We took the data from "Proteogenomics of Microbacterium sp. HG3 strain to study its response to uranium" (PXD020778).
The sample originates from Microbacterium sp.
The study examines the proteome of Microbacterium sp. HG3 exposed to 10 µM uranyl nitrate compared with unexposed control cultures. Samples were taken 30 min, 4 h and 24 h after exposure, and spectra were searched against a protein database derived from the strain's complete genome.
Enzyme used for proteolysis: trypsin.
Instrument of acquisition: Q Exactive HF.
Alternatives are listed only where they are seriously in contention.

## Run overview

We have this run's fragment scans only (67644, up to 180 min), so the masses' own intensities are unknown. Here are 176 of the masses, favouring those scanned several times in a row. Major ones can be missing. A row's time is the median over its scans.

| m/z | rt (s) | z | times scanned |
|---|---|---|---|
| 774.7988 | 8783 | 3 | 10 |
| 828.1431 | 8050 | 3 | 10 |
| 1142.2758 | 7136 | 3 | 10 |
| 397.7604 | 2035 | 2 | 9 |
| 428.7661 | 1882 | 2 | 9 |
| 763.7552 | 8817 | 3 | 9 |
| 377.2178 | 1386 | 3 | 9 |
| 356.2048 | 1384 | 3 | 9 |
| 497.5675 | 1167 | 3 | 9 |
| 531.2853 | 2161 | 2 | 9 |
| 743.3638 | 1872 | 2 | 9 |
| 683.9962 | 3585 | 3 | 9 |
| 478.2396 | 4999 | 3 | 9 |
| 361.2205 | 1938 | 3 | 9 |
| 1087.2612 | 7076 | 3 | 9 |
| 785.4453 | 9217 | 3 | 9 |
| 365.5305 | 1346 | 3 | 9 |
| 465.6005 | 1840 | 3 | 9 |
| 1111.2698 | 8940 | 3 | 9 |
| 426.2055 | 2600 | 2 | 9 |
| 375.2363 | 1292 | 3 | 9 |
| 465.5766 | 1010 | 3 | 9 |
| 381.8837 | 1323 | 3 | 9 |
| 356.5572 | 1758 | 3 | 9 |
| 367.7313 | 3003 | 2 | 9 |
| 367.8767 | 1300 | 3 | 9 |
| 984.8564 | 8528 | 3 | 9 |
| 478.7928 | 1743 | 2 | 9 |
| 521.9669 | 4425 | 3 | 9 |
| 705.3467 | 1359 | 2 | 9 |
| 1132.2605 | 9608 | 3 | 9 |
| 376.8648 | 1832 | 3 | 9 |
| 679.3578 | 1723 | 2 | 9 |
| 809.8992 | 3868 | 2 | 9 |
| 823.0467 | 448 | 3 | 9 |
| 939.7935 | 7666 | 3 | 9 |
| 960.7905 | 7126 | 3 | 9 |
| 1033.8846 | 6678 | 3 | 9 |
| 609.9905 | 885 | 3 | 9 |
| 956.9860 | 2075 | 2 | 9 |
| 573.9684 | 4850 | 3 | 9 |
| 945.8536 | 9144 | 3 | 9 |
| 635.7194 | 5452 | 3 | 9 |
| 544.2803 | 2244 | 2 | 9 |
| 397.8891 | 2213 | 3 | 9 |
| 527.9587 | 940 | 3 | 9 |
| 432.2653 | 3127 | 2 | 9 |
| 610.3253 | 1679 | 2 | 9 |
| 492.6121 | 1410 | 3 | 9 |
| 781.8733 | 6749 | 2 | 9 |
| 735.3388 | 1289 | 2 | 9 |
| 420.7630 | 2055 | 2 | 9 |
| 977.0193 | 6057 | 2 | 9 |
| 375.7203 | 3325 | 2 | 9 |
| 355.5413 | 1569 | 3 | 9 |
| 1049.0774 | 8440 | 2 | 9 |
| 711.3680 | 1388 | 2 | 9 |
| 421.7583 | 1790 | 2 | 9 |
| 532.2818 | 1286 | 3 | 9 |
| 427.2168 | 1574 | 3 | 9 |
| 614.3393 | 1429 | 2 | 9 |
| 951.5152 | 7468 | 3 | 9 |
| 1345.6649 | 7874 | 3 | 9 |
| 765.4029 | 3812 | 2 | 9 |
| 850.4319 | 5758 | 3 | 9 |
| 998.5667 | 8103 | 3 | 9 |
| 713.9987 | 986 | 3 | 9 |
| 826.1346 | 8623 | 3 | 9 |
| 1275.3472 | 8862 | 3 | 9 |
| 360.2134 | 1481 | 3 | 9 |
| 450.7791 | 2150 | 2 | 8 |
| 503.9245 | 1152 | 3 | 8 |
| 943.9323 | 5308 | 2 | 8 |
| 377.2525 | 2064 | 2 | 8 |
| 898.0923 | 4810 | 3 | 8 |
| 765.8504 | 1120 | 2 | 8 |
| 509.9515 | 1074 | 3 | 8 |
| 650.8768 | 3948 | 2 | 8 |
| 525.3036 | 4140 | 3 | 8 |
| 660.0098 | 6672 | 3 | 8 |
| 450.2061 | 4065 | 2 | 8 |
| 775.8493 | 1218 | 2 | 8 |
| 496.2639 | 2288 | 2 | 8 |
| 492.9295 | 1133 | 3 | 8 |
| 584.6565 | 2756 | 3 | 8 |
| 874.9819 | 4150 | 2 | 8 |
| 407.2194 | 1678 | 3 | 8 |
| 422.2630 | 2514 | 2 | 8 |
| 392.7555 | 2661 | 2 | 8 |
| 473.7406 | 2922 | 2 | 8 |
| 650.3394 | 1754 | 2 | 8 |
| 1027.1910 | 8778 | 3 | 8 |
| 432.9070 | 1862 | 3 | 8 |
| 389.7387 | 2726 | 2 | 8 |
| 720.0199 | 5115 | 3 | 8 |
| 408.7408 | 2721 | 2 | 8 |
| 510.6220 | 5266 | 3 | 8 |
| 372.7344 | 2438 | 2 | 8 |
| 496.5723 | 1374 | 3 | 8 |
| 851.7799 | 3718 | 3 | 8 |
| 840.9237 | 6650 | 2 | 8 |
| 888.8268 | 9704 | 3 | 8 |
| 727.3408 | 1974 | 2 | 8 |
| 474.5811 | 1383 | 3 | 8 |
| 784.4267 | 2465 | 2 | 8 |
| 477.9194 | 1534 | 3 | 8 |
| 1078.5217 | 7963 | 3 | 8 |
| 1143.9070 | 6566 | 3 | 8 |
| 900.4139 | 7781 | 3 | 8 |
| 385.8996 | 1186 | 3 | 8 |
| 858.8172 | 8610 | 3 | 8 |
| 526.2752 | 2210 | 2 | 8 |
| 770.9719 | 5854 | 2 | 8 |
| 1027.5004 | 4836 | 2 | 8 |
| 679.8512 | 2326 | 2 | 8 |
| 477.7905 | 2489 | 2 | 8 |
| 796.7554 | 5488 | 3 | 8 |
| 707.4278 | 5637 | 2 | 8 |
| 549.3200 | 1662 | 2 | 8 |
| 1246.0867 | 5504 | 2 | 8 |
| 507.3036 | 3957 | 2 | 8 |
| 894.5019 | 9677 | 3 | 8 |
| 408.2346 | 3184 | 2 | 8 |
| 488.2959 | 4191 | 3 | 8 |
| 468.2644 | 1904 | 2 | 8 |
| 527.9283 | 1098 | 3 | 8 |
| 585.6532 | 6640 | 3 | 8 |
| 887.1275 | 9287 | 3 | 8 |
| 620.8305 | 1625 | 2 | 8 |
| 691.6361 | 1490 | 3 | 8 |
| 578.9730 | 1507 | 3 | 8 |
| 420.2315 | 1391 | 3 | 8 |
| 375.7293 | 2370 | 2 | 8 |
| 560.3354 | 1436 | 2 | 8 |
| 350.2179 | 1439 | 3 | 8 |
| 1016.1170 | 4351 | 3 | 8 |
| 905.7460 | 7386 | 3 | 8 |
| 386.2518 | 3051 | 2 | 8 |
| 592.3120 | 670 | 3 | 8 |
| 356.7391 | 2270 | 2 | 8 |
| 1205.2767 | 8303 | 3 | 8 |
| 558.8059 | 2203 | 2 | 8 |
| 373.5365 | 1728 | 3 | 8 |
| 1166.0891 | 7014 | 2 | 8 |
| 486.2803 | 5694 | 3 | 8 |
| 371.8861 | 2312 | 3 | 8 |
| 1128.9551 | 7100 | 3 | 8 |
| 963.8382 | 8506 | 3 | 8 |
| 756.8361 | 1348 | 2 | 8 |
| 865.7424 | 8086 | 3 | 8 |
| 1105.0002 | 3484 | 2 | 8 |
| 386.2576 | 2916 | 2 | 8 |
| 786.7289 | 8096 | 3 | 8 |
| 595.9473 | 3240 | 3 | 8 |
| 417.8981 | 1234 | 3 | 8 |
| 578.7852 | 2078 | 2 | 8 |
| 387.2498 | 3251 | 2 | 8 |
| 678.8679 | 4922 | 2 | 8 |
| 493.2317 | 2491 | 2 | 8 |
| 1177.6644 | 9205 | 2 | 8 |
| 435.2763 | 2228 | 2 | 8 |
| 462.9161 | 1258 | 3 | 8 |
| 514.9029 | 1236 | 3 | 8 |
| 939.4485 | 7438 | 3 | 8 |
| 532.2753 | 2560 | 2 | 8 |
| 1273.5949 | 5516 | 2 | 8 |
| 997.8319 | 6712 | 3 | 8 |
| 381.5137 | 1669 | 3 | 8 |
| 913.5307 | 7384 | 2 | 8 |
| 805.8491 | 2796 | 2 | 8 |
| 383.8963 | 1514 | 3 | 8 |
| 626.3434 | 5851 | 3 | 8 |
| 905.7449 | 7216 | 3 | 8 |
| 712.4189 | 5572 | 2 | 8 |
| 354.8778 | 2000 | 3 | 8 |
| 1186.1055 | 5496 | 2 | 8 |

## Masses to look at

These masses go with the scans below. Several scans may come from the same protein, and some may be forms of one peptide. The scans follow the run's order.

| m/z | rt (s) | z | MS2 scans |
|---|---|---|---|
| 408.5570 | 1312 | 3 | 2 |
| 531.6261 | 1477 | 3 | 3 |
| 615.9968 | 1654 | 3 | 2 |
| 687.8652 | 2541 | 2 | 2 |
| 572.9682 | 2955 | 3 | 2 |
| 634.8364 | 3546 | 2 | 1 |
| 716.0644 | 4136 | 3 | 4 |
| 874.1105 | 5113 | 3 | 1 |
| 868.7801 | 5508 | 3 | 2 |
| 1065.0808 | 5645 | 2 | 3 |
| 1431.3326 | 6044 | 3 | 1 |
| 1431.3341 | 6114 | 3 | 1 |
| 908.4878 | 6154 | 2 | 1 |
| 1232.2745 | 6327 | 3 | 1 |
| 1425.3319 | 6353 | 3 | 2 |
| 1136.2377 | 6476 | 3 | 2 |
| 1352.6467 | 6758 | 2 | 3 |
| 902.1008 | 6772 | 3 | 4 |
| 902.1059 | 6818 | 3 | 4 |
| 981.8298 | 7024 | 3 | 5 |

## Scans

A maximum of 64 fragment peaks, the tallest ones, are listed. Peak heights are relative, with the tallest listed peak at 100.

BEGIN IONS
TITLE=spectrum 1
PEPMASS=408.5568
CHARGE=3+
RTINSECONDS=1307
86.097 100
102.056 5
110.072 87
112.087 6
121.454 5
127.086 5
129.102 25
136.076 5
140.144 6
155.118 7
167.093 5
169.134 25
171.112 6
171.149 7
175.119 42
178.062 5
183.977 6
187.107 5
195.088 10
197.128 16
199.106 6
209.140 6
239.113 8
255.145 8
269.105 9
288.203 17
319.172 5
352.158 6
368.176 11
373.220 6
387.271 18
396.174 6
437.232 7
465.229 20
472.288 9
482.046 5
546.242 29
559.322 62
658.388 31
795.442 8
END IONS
Peptide: TPVMHVSVTPR
Match confidence: 0.99
Assignments: imm H (110.072) | imm R-NH3 (112.087) | int. PV-CO (169.134) | a2+ (171.112) | y1+ (175.119) | int. VS (187.107) | int. PV (197.128) | b2+ (199.106) | y2-NH3+ (255.145) | int. MH (269.105) | int. VMH (368.176) | y3+ (373.220) | int. PVMH (465.229) | y4+ (472.288) | y5+ (559.322) | y6+ (658.388) | y7+ (795.442)

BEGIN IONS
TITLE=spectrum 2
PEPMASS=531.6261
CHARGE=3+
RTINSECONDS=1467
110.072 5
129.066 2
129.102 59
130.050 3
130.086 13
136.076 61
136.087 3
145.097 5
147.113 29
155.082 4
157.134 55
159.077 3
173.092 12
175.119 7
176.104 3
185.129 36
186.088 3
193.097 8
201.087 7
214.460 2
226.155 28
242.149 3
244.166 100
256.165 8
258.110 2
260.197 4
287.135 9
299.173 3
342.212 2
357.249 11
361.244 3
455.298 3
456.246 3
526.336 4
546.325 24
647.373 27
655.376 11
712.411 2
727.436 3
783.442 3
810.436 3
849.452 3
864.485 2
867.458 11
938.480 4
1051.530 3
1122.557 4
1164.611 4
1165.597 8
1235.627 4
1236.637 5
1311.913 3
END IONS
Peptide: AKAALAEAGYTGQTLK
Match confidence: 0.99
Protein: ABC transporter substrate-binding protein (PWF71_17355, A0AAJ5VB64, Microbacterium maritypicum)
Assignments: y1-H2O+ (129.102) | y1-NH3+ (130.086) | imm Y (136.076) | y1+ (147.113) | int. AAL (256.165) | int. EAG (258.110) | y2+ (260.197) | int. TGQ (287.135) | b4+ (342.212) | y3+ (361.244) | b5+ (455.298) | b6+ (526.336) | y5+ (546.325) | y6+ (647.373) | b7+ (655.376) | b9+ (783.442) | y7+ (810.436) | y8-H2O+ (849.452) | y8+ (867.458)

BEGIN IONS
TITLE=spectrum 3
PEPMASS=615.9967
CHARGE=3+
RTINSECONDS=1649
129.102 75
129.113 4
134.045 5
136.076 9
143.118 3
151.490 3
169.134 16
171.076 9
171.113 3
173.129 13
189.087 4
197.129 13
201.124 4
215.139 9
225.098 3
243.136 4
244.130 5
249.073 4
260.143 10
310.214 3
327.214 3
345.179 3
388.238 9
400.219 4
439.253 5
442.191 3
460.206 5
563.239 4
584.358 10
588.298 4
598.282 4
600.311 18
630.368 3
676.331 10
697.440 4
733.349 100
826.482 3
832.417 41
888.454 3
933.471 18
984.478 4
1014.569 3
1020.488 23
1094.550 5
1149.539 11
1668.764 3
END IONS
Peptide: KMKPVIESTVGIRGTDD
Match confidence: 0.99
Assignments: imm R (129.113) | y1+ (134.045) | int. GI-CO (143.118) | int. PV-CO (169.134) | int. ST-H2O (171.076) | int. GI (171.113) | int. TV-CO (173.129) | int. ST (189.087) | int. PV (197.129) | int. TV (201.124) | int. IE-CO (215.139) | int. IE (243.136) | y2+ (249.073) | b2+ (260.143) | int. PVI (310.214) | int. GIR (327.214) | int. STVG (345.179) | b3+ (388.238) | int. PVIE (439.253) | y5+ (563.239) | b5+ (584.358) | y6+ (676.331) | b6+ (697.440) | y7+ (733.349) | b7+ (826.482) | y8+ (832.417) | y9+ (933.471) | b9+ (1014.569) | y10+ (1020.488) | y11+ (1149.539)

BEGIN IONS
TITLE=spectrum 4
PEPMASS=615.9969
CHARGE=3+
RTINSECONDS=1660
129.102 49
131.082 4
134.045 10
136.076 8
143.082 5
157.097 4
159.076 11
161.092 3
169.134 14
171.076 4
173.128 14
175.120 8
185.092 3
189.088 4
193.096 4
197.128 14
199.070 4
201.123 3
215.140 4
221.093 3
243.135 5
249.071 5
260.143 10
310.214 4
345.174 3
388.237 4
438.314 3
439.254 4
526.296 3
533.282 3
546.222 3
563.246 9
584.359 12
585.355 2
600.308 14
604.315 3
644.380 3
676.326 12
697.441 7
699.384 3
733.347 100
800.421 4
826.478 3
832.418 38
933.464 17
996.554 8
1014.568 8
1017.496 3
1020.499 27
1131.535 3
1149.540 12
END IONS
Same precursor as scan 3 and at about the same time. Recurring here: scan 3's y2+, y5+, y6+, y7+, y8+, y9+, y10+ and y11+.
Peptide: KMKPVIESTVGIRGTDD
Match confidence: 0.99
Assignments: int. VG-CO (129.102) | int. GT-CO (131.082) | y1+ (134.045) | int. VG (157.097) | int. GT (159.076) | int. ST-CO (161.092) | int. PV-CO (169.134) | int. ST-H2O (171.076) | int. TV-CO (173.128) | int. ST (189.088) | int. PV (197.128) | int. TV (201.123) | int. IE-CO (215.140) | int. IE (243.135) | y2+ (249.071) | b2+ (260.143) | int. PVI (310.214) | int. STVG (345.174) | b3+ (388.237) | int. PVIE (439.254) | y5-NH3+ (546.222) | y5+ (563.246) | b5+ (584.359) | y6+ (676.326) | b6+ (697.441) | y7+ (733.347) | b7+ (826.478) | y8+ (832.418) | y9+ (933.464) | b9-H2O+ (996.554) | b9+ (1014.568) | y10+ (1020.499) | y11-H2O+ (1131.535) | y11+ (1149.540)

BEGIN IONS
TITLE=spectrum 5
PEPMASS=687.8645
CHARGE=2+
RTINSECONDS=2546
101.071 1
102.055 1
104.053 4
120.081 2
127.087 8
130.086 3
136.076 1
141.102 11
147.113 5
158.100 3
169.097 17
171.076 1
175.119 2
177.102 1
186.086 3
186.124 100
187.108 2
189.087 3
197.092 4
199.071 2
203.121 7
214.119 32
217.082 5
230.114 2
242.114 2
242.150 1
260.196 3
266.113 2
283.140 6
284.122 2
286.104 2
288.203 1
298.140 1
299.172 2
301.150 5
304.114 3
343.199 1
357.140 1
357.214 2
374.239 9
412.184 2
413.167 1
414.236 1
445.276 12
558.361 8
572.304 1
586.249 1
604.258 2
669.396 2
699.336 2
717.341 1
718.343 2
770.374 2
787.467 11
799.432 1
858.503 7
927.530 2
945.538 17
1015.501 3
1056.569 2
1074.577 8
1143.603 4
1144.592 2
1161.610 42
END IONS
Peptide: NVSESATQLANLK
Match confidence: 0.99
Protein: ABC transporter substrate-binding protein (PWF71_17355, A0AAJ5VB64, Microbacterium maritypicum)
Assignments: imm Q (101.071) | imm E (102.055) | y1-NH3+ (130.086) | y1+ (147.113) | int. VS-H2O (169.097) | int. AN (186.086) | a2+ (186.124) | int. VS (187.108) | int. SE-CO (189.087) | b2-NH3+ (197.092) | int. SE-H2O (199.071) | b2+ (214.119) | int. SE (217.082) | int. TQ (230.114) | int. QL (242.150) | y2+ (260.196) | b3-H2O+ (283.140) | b3-NH3+ (284.122) | int. SES-H2O (286.104) | int. LAN (299.172) | b3+ (301.150) | int. SES (304.114) | int. TQL (343.199) | y3-NH3+ (357.214) | y3+ (374.239) | b4-H2O+ (412.184) | b4-NH3+ (413.167) | int. ATQL (414.236) | y4+ (445.276) | y5+ (558.361) | y11-H2O++ (572.304) | y6-NH3+ (669.396) | y7+ (787.467) | y8+ (858.503) | y9-H2O+ (927.530) | y9+ (945.538) | y10-H2O+ (1056.569) | y10+ (1074.577) | y11-H2O+ (1143.603) | y11-NH3+ (1144.592) | y11+ (1161.610)

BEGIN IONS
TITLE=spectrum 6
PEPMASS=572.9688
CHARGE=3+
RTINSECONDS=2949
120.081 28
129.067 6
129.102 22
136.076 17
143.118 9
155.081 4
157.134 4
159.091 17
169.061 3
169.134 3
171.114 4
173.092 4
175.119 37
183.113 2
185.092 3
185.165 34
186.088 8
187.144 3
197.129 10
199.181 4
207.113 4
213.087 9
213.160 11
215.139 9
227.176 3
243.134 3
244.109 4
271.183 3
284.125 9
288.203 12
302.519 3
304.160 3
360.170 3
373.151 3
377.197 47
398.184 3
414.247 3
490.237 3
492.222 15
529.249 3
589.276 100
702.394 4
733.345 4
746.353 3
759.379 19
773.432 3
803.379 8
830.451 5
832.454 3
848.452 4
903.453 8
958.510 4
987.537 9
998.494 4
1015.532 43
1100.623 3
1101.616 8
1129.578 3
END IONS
Peptide: VIGRFEAGQGIPDAMR
Match confidence: 0.99
Assignments: imm F (120.081) | int. AG (129.067) | int. IG-CO (143.118) | int. IG (171.114) | y1+ (175.119) | int. PD-CO (185.092) | a2+ (185.165) | int. GQ (186.088) | int. PD (213.087) | b2+ (213.160) | int. PDA (284.125) | y3-NH3+ (360.170) | y3+ (377.197) | y4+ (492.222) | y5+ (589.276) | b6+ (702.394) | y7+ (759.379) | b7+ (773.432) | b8+ (830.451) | b9+ (958.510) | a10+ (987.537) | b10+ (1015.532)

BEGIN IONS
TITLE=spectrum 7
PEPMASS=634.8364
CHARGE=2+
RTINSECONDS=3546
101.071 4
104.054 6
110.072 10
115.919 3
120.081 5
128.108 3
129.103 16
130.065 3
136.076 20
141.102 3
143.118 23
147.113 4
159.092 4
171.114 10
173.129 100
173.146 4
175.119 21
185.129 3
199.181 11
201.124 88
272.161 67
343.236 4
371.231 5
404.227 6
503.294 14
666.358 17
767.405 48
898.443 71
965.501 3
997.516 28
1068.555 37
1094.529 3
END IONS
Peptide: SIAVMTYVTQR
Match confidence: 0.99
Assignments: imm Q (101.071) | imm M (104.054) | imm Y (136.076) | int. AV-CO (143.118) | int. AV (171.114) | a2+ (173.129) | y1+ (175.119) | int. IA (185.129) | b2+ (201.124) | b3+ (272.161) | a4+ (343.236) | b4+ (371.231) | y3+ (404.227) | y4+ (503.294) | y5+ (666.358) | y6+ (767.405) | y7+ (898.443) | y8+ (997.516) | y9+ (1068.555)

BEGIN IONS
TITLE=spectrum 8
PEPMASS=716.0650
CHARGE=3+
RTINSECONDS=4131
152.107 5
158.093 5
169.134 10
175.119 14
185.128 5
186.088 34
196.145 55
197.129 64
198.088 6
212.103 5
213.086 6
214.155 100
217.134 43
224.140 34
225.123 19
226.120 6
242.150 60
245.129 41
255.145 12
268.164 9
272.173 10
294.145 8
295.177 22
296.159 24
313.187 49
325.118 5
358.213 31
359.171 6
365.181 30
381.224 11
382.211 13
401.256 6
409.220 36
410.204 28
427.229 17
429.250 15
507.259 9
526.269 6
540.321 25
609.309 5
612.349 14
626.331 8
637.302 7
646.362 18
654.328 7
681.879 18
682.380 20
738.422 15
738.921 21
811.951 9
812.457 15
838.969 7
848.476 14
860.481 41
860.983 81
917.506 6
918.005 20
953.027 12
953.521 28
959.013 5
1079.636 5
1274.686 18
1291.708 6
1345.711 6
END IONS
Peptide: QLANPFLAPDLTPRPAATPR
Match confidence: 0.99
Assignments: y1-NH3+ (158.093) | y1+ (175.119) | int. LA (185.128) | int. AN (186.088) | int. NP (212.103) | int. PD (213.086) | a2+ (214.155) | int. PF-CO (217.134) | b2-H2O+ (224.140) | b2-NH3+ (225.123) | b2+ (242.150) | int. PF (245.129) | y2-NH3+ (255.145) | y2+ (272.173) | b3-H2O+ (295.177) | b3-NH3+ (296.159) | b3+ (313.187) | int. PFL (358.213) | int. NPF (359.171) | b4-H2O+ (409.220) | b4-NH3+ (410.204) | b4+ (427.229) | int. PFLA (429.250) | b5-NH3+ (507.259) | y10++ (540.321) | y6+ (612.349) | y12++ (646.362) | b6-NH3+ (654.328) | y13++ (681.879) | y13++ 13C (682.380) | y14++ (738.422) | y14++ 13C (738.921) | y15++ (811.951) | y15++ 13C (812.457) | y8-NH3+ (848.476) | y16++ (860.481) | y16++ 13C (860.983) | y17++ (917.506) | y18++ (953.027) | y18++ 13C (953.521) | y10+ (1079.636) | y12-NH3+ (1274.686) | y12+ (1291.708) | y13-NH3+ (1345.711)

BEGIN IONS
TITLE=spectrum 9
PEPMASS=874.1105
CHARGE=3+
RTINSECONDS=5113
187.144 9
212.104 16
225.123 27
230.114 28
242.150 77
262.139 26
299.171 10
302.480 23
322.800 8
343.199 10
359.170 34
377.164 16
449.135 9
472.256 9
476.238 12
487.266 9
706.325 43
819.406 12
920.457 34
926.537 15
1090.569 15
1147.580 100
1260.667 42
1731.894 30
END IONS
Peptide: IQGM(ox)EDAKPNFLLGGLTITEVDDK
Match confidence: 0.99
Protein: ABC transporter substrate-binding protein (PWF71_17355, A0AAJ5VB64, Microbacterium maritypicum)
Assignments: int. PN (212.104) | b2-NH3+ (225.123) | b2+ (242.150) | y2+ (262.139) | b3+ (299.171) | int. PNF (359.170) | y3+ (377.164) | int. GM(ox)ED (449.135) | int. PNFL (472.256) | y4+ (476.238) | int. KPNF (487.266) | y6+ (706.325) | y7+ (819.406) | y8+ (920.457) | y10+ (1090.569) | y11+ (1147.580) | y12+ (1260.667) | y16+ (1731.894)

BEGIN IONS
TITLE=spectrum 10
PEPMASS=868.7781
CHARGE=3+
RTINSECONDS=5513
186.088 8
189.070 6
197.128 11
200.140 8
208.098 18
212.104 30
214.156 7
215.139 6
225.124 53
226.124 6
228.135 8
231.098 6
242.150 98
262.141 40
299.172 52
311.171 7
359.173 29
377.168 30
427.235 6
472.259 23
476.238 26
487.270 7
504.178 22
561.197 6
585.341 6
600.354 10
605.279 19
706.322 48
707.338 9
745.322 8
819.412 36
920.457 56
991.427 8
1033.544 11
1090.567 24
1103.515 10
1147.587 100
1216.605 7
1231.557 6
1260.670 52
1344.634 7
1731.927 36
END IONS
Against scan 9, the neutral mass is about 16.00 Da lighter. The peaks in common include that scan's y4+, y6+, y7+, y8+, y10+, y11+, y12+ and y16+.
Peptide: IQGMEDAKPNFLLGGLTITEVDDK
Match confidence: 0.99
Protein: ABC transporter substrate-binding protein (PWF71_17355, A0AAJ5VB64, Microbacterium maritypicum)
Assignments: int. QG (186.088) | int. GM (189.070) | int. LT-H2O (197.128) | int. AK (200.140) | int. PN (212.104) | a2+ (214.156) | int. LT (215.139) | b2-NH3+ (225.124) | int. LGG (228.135) | int. TE (231.098) | b2+ (242.150) | y2+ (262.141) | b3+ (299.172) | int. PNF (359.173) | y3+ (377.168) | int. PNFL (472.259) | y4+ (476.238) | int. KPNF (487.270) | int. PNFLL (585.341) | y5+ (605.279) | y6+ (706.322) | b7+ (745.322) | y7+ (819.412) | y8+ (920.457) | y9+ (1033.544) | y10+ (1090.567) | y11+ (1147.587) | y12+ (1260.670) | y16+ (1731.927)

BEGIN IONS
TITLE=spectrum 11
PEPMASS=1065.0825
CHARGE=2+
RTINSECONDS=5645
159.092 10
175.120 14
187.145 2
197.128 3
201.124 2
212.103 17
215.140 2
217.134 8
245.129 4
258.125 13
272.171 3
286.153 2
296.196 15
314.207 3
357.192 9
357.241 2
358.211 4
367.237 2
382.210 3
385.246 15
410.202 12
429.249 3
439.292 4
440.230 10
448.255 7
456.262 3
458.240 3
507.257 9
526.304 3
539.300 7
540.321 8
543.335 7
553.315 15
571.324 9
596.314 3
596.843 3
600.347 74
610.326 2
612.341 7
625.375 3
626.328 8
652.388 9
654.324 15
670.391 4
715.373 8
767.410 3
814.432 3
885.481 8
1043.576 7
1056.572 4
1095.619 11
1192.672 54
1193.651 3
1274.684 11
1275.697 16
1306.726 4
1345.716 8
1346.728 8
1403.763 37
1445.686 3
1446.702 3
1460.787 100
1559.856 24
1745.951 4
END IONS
Against scan 8, the neutral mass is about 17.02 Da lighter. Shared peaks include that scan's y1+, y2+, y6+ and y10++. Moved by the same mass: scan 8's b4+ to 410.202.
Peptide: (pyro)-QLANPFLAPDLTPRPAATPR
Match confidence: 0.90
Assignments: y1+ (175.120) | a2+ (197.128) | y2+ (272.171) | a4+ (382.210) | b4+ (410.202) | b5+ (507.257) | y10++ (540.321) | y6+ (612.341) | a6+ (626.328) | b6+ (654.324) | b7+ (767.410) | prec-NH3++ (1056.572) | y12-NH3+ (1274.684) | y12-NH3+ 13C (1275.697) | y13-NH3+ (1345.716) | y13-NH3+ 13C (1346.728)

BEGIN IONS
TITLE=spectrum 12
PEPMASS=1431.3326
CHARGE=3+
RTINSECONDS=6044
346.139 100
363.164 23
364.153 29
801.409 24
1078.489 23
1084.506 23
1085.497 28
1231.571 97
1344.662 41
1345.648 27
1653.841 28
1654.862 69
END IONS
Peptide: DFTQPGGPQSYIYDASM(ox)NYQAQGTPLVIFGGKEYGSGSSR picked at isotope +2
Match confidence: 0.50
Assignments: b3-H2O+ (346.139) | b3+ (364.153) | y11+ (1084.506) | y12+ (1231.571) | y13+ (1344.662) | y16+ (1653.841)

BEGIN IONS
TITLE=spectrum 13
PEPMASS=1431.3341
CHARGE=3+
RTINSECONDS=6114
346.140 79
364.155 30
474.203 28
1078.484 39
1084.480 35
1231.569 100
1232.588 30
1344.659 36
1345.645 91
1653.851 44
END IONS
Peptide: DFTQPGGPQSYIYDASM(ox)NYQAQGTPLVIFGGKEYGSGSSR picked at isotope +2
Match confidence: 0.50
Assignments: b3-H2O+ (346.140) | b3+ (364.155) | b4-H2O+ (474.203) | y12+ (1231.569) | y13+ (1344.659) | y16+ (1653.851)

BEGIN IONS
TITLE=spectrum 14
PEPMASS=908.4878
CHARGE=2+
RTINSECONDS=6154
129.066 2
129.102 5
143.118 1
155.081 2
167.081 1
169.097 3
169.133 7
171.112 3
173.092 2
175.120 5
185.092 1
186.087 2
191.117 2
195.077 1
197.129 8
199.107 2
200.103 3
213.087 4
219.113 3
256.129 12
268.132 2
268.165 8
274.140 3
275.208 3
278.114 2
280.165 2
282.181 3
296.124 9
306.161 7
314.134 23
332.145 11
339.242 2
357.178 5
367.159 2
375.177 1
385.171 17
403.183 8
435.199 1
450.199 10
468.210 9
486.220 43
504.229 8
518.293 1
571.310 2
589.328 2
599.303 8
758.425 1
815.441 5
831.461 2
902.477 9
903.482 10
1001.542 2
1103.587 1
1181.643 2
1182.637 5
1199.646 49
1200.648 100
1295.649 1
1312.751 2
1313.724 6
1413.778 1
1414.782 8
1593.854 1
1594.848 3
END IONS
Peptide: (ac)-STTATLPTVSGPILEMR
Match confidence: 0.90
Protein: Xylose ABC transporter ATP-binding protein (MLI01_25320, A0A4Y4BC41, Microbacterium maritypicum)
Assignments: int. GP (155.081) | int. PT-CO (171.112) | int. TA (173.092) | y1+ (175.120) | int. PT (199.107) | b2-H2O+ (213.087) | int. TTA-H2O (256.129) | int. GPI (268.165) | int. TTA (274.140) | y2+ (306.161) | b3-H2O+ (314.134) | b3+ (332.145) | b4-H2O+ (385.171) | b4+ (403.183) | y3+ (435.199) | b5-H2O+ (486.220) | b5+ (504.229) | b6-H2O+ (599.303) | y6+ (758.425) | y7+ (815.441) | y8+ (902.477) | y8+ 13C (903.482) | y9+ (1001.542) | y11-H2O+ (1181.643) | y11-NH3+ (1182.637) | y11+ (1199.646) | y12+ (1312.751) | y13+ (1413.778)

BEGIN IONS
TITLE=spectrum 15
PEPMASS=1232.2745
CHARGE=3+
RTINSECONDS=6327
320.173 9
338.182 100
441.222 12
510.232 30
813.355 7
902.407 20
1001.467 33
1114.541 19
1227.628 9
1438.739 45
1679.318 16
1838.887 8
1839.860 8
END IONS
Peptide: THVGDSSFAVLLGDDLIDERDPLLTEMIAEHER picked at isotope +1
Match confidence: 0.90
Assignments: b3-H2O+ (320.173) | b3+ (338.182) | y3+ (441.222) | b5+ (510.232) | b8-H2O+ (813.355) | b9+ (902.407) | b10+ (1001.467) | b11+ (1114.541) | b12+ (1227.628) | y12+ (1438.739) | y15+ (1838.887)

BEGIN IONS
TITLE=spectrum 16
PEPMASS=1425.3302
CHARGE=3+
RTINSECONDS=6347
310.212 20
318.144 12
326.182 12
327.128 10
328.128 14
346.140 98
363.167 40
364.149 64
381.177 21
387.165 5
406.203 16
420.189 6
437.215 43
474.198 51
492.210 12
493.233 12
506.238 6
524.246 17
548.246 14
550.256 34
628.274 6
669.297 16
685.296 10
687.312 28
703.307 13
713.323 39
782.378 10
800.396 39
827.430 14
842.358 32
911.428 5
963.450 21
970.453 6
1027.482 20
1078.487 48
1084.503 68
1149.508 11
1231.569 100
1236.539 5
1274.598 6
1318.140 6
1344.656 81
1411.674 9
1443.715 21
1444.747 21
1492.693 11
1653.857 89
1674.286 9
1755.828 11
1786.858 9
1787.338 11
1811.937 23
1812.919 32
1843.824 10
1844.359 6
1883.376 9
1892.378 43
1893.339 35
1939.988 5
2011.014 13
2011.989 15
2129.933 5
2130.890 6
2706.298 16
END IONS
Peptide: DFTQPGGPQSYIYDASMNYQAQGTPLVIFGGKEYGSGSSR
Match confidence: 0.90
Assignments: int. PLV (310.212) | b3-H2O+ (346.140) | int. YQA (363.167) | b3+ (364.149) | y4+ (406.203) | int. PGGPQ (437.215) | b4-H2O+ (474.198) | b4+ (492.210) | y5+ (493.233) | int. PGGPQS (524.246) | y6+ (550.256) | b6-H2O+ (628.274) | b7-H2O+ (685.296) | b7+ (703.307) | y7+ (713.323) | y16++ (827.430) | y8+ (842.358) | y9+ (970.453) | y10+ (1027.482) | y11+ (1084.503) | y12+ (1231.569) | y13+ (1344.656) | y14+ (1443.715) | y16+ (1653.857) | y18+ (1811.937) | y36-NH3++ (1883.376) | y19+ (1939.988) | y20+ (2011.014)

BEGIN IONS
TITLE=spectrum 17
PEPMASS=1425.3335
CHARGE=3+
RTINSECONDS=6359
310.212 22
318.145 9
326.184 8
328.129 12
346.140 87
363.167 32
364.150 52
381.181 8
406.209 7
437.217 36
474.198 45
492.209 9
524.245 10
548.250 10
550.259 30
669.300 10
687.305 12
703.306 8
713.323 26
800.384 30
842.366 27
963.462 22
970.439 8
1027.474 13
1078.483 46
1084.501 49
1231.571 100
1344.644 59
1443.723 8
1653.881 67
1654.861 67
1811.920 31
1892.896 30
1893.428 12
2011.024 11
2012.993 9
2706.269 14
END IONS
Same precursor as scan 16 and at about the same time. Recurring here: scan 16's y8+, y10+, y11+, y12+, y13+, y14+, y18+ and y20+.
Peptide: DFTQPGGPQSYIYDASMNYQAQGTPLVIFGGKEYGSGSSR
Match confidence: 0.90
Assignments: int. PLV (310.212) | b3-H2O+ (346.140) | int. YQA (363.167) | b3+ (364.150) | y4+ (406.209) | int. PGGPQ (437.217) | b4-H2O+ (474.198) | b4+ (492.209) | int. PGGPQS (524.245) | y6+ (550.259) | b7+ (703.306) | y7+ (713.323) | y8+ (842.366) | y10+ (1027.474) | y11+ (1084.501) | y12+ (1231.571) | y13+ (1344.644) | y14+ (1443.723) | y18+ (1811.920) | y20+ (2011.024)

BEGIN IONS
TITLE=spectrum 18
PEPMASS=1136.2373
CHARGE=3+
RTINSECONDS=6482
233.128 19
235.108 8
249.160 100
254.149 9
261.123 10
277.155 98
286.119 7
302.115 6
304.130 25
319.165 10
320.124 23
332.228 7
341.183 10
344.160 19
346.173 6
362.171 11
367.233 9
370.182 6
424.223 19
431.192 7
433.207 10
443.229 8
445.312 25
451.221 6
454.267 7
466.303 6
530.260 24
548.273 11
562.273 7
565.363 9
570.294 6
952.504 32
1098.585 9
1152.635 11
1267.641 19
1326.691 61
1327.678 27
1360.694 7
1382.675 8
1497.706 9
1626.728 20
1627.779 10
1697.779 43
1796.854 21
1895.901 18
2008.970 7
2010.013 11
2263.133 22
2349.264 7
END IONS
Peptide: YLFSSPYTVSPGVIVVAEDDDSISSFADLKGK
Match confidence: 0.90
Assignments: int. PY-CO (233.128) | int. FS (235.108) | a2+ (249.160) | int. PGV (254.149) | int. PY (261.123) | b2+ (277.155) | y3+ (332.228) | int. VSPG (341.183) | int. PYT-H2O (344.160) | int. PYT (362.171) | int. PGVI (367.233) | b3+ (424.223) | y4+ (445.312) | int. YTVS (451.221) | int. PGVIV (466.303) | int. PYTVS (548.273) | y9+ (952.504) | y11+ (1152.635) | y12+ (1267.641) | y13+ (1382.675) | y14+ (1497.706) | y15+ (1626.728) | y16+ (1697.779) | y17+ (1796.854) | y18+ (1895.901) | y19+ (2008.970)

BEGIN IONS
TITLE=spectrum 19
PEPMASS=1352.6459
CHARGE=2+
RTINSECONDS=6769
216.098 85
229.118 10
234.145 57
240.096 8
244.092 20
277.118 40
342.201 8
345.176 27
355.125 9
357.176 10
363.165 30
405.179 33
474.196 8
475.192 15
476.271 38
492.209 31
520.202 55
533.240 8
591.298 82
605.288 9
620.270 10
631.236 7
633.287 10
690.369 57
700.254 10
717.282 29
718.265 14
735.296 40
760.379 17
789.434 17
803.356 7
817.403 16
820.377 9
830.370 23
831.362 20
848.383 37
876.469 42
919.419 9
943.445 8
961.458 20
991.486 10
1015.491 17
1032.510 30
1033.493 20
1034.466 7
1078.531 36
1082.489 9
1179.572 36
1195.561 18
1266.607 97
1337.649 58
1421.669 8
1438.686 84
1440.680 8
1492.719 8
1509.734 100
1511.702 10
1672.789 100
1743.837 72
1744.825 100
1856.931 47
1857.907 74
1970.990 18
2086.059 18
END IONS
Peptide: SQFEQDILAYATASTSDSVVDLESK
Match confidence: 0.99
Assignments: b2+ (216.098) | int. DI (229.118) | y2+ (234.145) | int. QD (244.092) | int. FE (277.118) | int. DIL (342.201) | y3-H2O+ (345.176) | int. QDI (357.176) | b3+ (363.165) | int. QFE (405.179) | b4-H2O+ (474.196) | y4+ (476.271) | b4+ (492.209) | int. FEQD (520.202) | int. QFEQ (533.240) | y5+ (591.298) | b5+ (620.270) | y6+ (690.369) | b6-H2O+ (717.282) | b6-NH3+ (718.265) | b6+ (735.296) | y7+ (789.434) | b7-H2O+ (830.370) | b7-NH3+ (831.362) | b7+ (848.383) | y8+ (876.469) | b8-H2O+ (943.445) | b8+ (961.458) | y9+ (991.486) | b9-NH3+ (1015.491) | b9+ (1032.510) | y10+ (1078.531) | y11+ (1179.572) | b10+ (1195.561) | b11+ (1266.607) | y13+ (1337.649) | b13-NH3+ (1421.669) | b13+ (1438.686) | y15-NH3+ (1492.719) | y15+ (1509.734) | y16+ (1672.789) | y17+ (1743.837) | y18+ (1856.931)

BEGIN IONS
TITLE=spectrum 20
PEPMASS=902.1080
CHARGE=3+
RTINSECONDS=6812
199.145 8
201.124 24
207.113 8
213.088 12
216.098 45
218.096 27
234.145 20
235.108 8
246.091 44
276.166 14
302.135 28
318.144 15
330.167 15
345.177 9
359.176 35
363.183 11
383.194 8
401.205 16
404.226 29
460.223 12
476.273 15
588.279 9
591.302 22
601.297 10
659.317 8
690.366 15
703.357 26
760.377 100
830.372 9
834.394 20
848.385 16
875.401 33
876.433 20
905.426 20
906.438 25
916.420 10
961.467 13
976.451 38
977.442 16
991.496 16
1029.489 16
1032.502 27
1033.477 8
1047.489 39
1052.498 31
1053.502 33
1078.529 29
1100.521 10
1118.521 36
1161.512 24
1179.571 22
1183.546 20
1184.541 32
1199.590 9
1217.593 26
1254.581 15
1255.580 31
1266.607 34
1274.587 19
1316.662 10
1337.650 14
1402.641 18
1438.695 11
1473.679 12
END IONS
The same neutral mass as scan 19, in a different charge state. Recurring here: that scan's y2+, y4+, y5+, y6+, y9+, y10+, y11+ and y13+.
Peptide: SQFEQDILAYATASTSDSVVDLESK
Match confidence: 0.90
Assignments: b2+ (216.098) | y2+ (234.145) | int. DSV (302.135) | int. LES (330.167) | y3-H2O+ (345.177) | y3+ (363.183) | int. DSVV (401.205) | y4+ (476.273) | y5+ (591.302) | y6+ (690.366) | b7-H2O+ (830.372) | b7+ (848.385) | b8+ (961.467) | y9+ (991.496) | b9+ (1032.502) | y10+ (1078.529) | y11+ (1179.571) | b11+ (1266.607) | y13+ (1337.650) | b13+ (1438.695)
Probable co-eluting peptide: NMITGAAQMDGAILVVAATDGPMAQTR/3 at m/z 901.78, with b2+ (246.091) | y2+ (276.166) | b3+ (359.176) | y3+ (404.226) | b4+ (460.223) | b6+ (588.279) | b7+ (659.317) | y6+ (703.357) | y7+ (760.377) | y8+ (875.401) | y9+ (976.451) | y10+ (1047.489) | b12+ (1161.512) | y12+ (1217.593) | b13+ (1274.587) | y13+ (1316.662)

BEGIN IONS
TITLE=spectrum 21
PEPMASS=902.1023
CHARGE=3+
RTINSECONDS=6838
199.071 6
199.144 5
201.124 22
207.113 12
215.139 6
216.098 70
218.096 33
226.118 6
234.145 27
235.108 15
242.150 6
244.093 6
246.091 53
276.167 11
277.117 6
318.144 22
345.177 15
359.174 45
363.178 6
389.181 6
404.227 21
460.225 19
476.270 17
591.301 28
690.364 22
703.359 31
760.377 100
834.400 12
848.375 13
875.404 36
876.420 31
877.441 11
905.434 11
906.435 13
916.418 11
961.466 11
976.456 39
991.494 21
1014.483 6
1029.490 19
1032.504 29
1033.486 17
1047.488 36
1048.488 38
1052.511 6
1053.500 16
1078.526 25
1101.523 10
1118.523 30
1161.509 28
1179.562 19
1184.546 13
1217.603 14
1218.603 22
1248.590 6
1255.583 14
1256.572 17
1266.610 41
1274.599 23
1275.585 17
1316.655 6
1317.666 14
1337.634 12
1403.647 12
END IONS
The same neutral mass as scan 19, at another charge. The peaks in common include scan 19's y2+, y4+, y5+, y6+, y9+, y10+, y11+ and y13+.
Peptide: SQFEQDILAYATASTSDSVVDLESK
Match confidence: 0.99
Assignments: b2-NH3+ (199.071) | b2+ (216.098) | y2+ (234.145) | y3-H2O+ (345.177) | y4+ (476.270) | y5+ (591.301) | y6+ (690.364) | b7+ (848.375) | b8+ (961.466) | y9+ (991.494) | b9-H2O+ (1014.483) | b9+ (1032.504) | y10+ (1078.526) | y11+ (1179.562) | b11-H2O+ (1248.590) | b11+ (1266.610) | y13+ (1337.634)

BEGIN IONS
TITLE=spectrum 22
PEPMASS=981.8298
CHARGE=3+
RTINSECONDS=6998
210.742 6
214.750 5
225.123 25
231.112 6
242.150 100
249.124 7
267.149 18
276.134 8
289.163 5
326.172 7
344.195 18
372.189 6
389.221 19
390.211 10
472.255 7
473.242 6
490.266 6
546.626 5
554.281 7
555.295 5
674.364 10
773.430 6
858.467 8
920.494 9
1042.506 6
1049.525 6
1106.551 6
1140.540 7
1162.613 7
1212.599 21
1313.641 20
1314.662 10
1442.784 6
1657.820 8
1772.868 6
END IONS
Peptide: none found
Some peaks fit a peptide that may have been co-isolated: IQFTIEPLDLDSEKTYEFVNAVTGGR/3 at m/z 981.50, with b2+ (242.150) | y3+ (289.163) | b3+ (389.221) | y4+ (390.211) | b4+ (490.266) | y8+ (773.430) | y9+ (920.494) | y11+ (1212.599) | y12+ (1313.641) | y15+ (1657.820)

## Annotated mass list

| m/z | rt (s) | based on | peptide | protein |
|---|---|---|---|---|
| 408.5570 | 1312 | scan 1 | TPVMHVSVTPR | - |
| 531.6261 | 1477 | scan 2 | AKAALAEAGYTGQTLK | ABC transporter substrate-binding protein (A0AAJ5VB64) |
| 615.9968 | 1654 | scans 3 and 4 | KMKPVIESTVGIRGTDD | - |
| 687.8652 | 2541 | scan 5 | NVSESATQLANLK | ABC transporter substrate-binding protein (A0AAJ5VB64) |
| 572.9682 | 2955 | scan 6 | VIGRFEAGQGIPDAMR | - |
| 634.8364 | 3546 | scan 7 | SIAVMTYVTQR | - |
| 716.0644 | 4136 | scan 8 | QLANPFLAPDLTPRPAATPR | - |
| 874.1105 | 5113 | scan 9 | IQGM(ox)EDAKPNFLLGGLTITEVDDK | ABC transporter substrate-binding protein (A0AAJ5VB64) |
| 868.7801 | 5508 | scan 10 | IQGMEDAKPNFLLGGLTITEVDDK | ABC transporter substrate-binding protein (A0AAJ5VB64) |
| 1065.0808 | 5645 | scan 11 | (pyro)-QLANPFLAPDLTPRPAATPR | - |
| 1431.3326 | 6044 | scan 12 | DFTQPGGPQSYIYDASM(ox)NYQAQGTPLVIFGGKEYGSGSSR picked at isotope +2 (only a guess) | - |
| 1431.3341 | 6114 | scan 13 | DFTQPGGPQSYIYDASM(ox)NYQAQGTPLVIFGGKEYGSGSSR picked at isotope +2 (uncertain) | - |
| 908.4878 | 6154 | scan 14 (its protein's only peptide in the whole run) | (ac)-STTATLPTVSGPILEMR | Xylose ABC transporter ATP-binding protein (A0A4Y4BC41) (rests on one peptide) |
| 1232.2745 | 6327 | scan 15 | THVGDSSFAVLLGDDLIDERDPLLTEMIAEHER picked at isotope +1 | - |
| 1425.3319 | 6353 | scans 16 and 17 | DFTQPGGPQSYIYDASMNYQAQGTPLVIFGGKEYGSGSSR | - |
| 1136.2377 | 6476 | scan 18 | YLFSSPYTVSPGVIVVAEDDDSISSFADLKGK | - |
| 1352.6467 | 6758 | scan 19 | SQFEQDILAYATASTSDSVVDLESK | - |
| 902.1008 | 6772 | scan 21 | SQFEQDILAYATASTSDSVVDLESK | - |
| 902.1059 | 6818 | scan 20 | SQFEQDILAYATASTSDSVVDLESK | - |
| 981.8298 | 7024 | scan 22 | not assigned | - |

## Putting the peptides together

- Scans 2, 5, 9 and 10: 3 peptides of ABC transporter substrate-binding protein (PWF71_17355, A0AAJ5VB64, Microbacterium maritypicum). These scans cover residues 127-150, 241-253 and 352-367 of its 527 residues.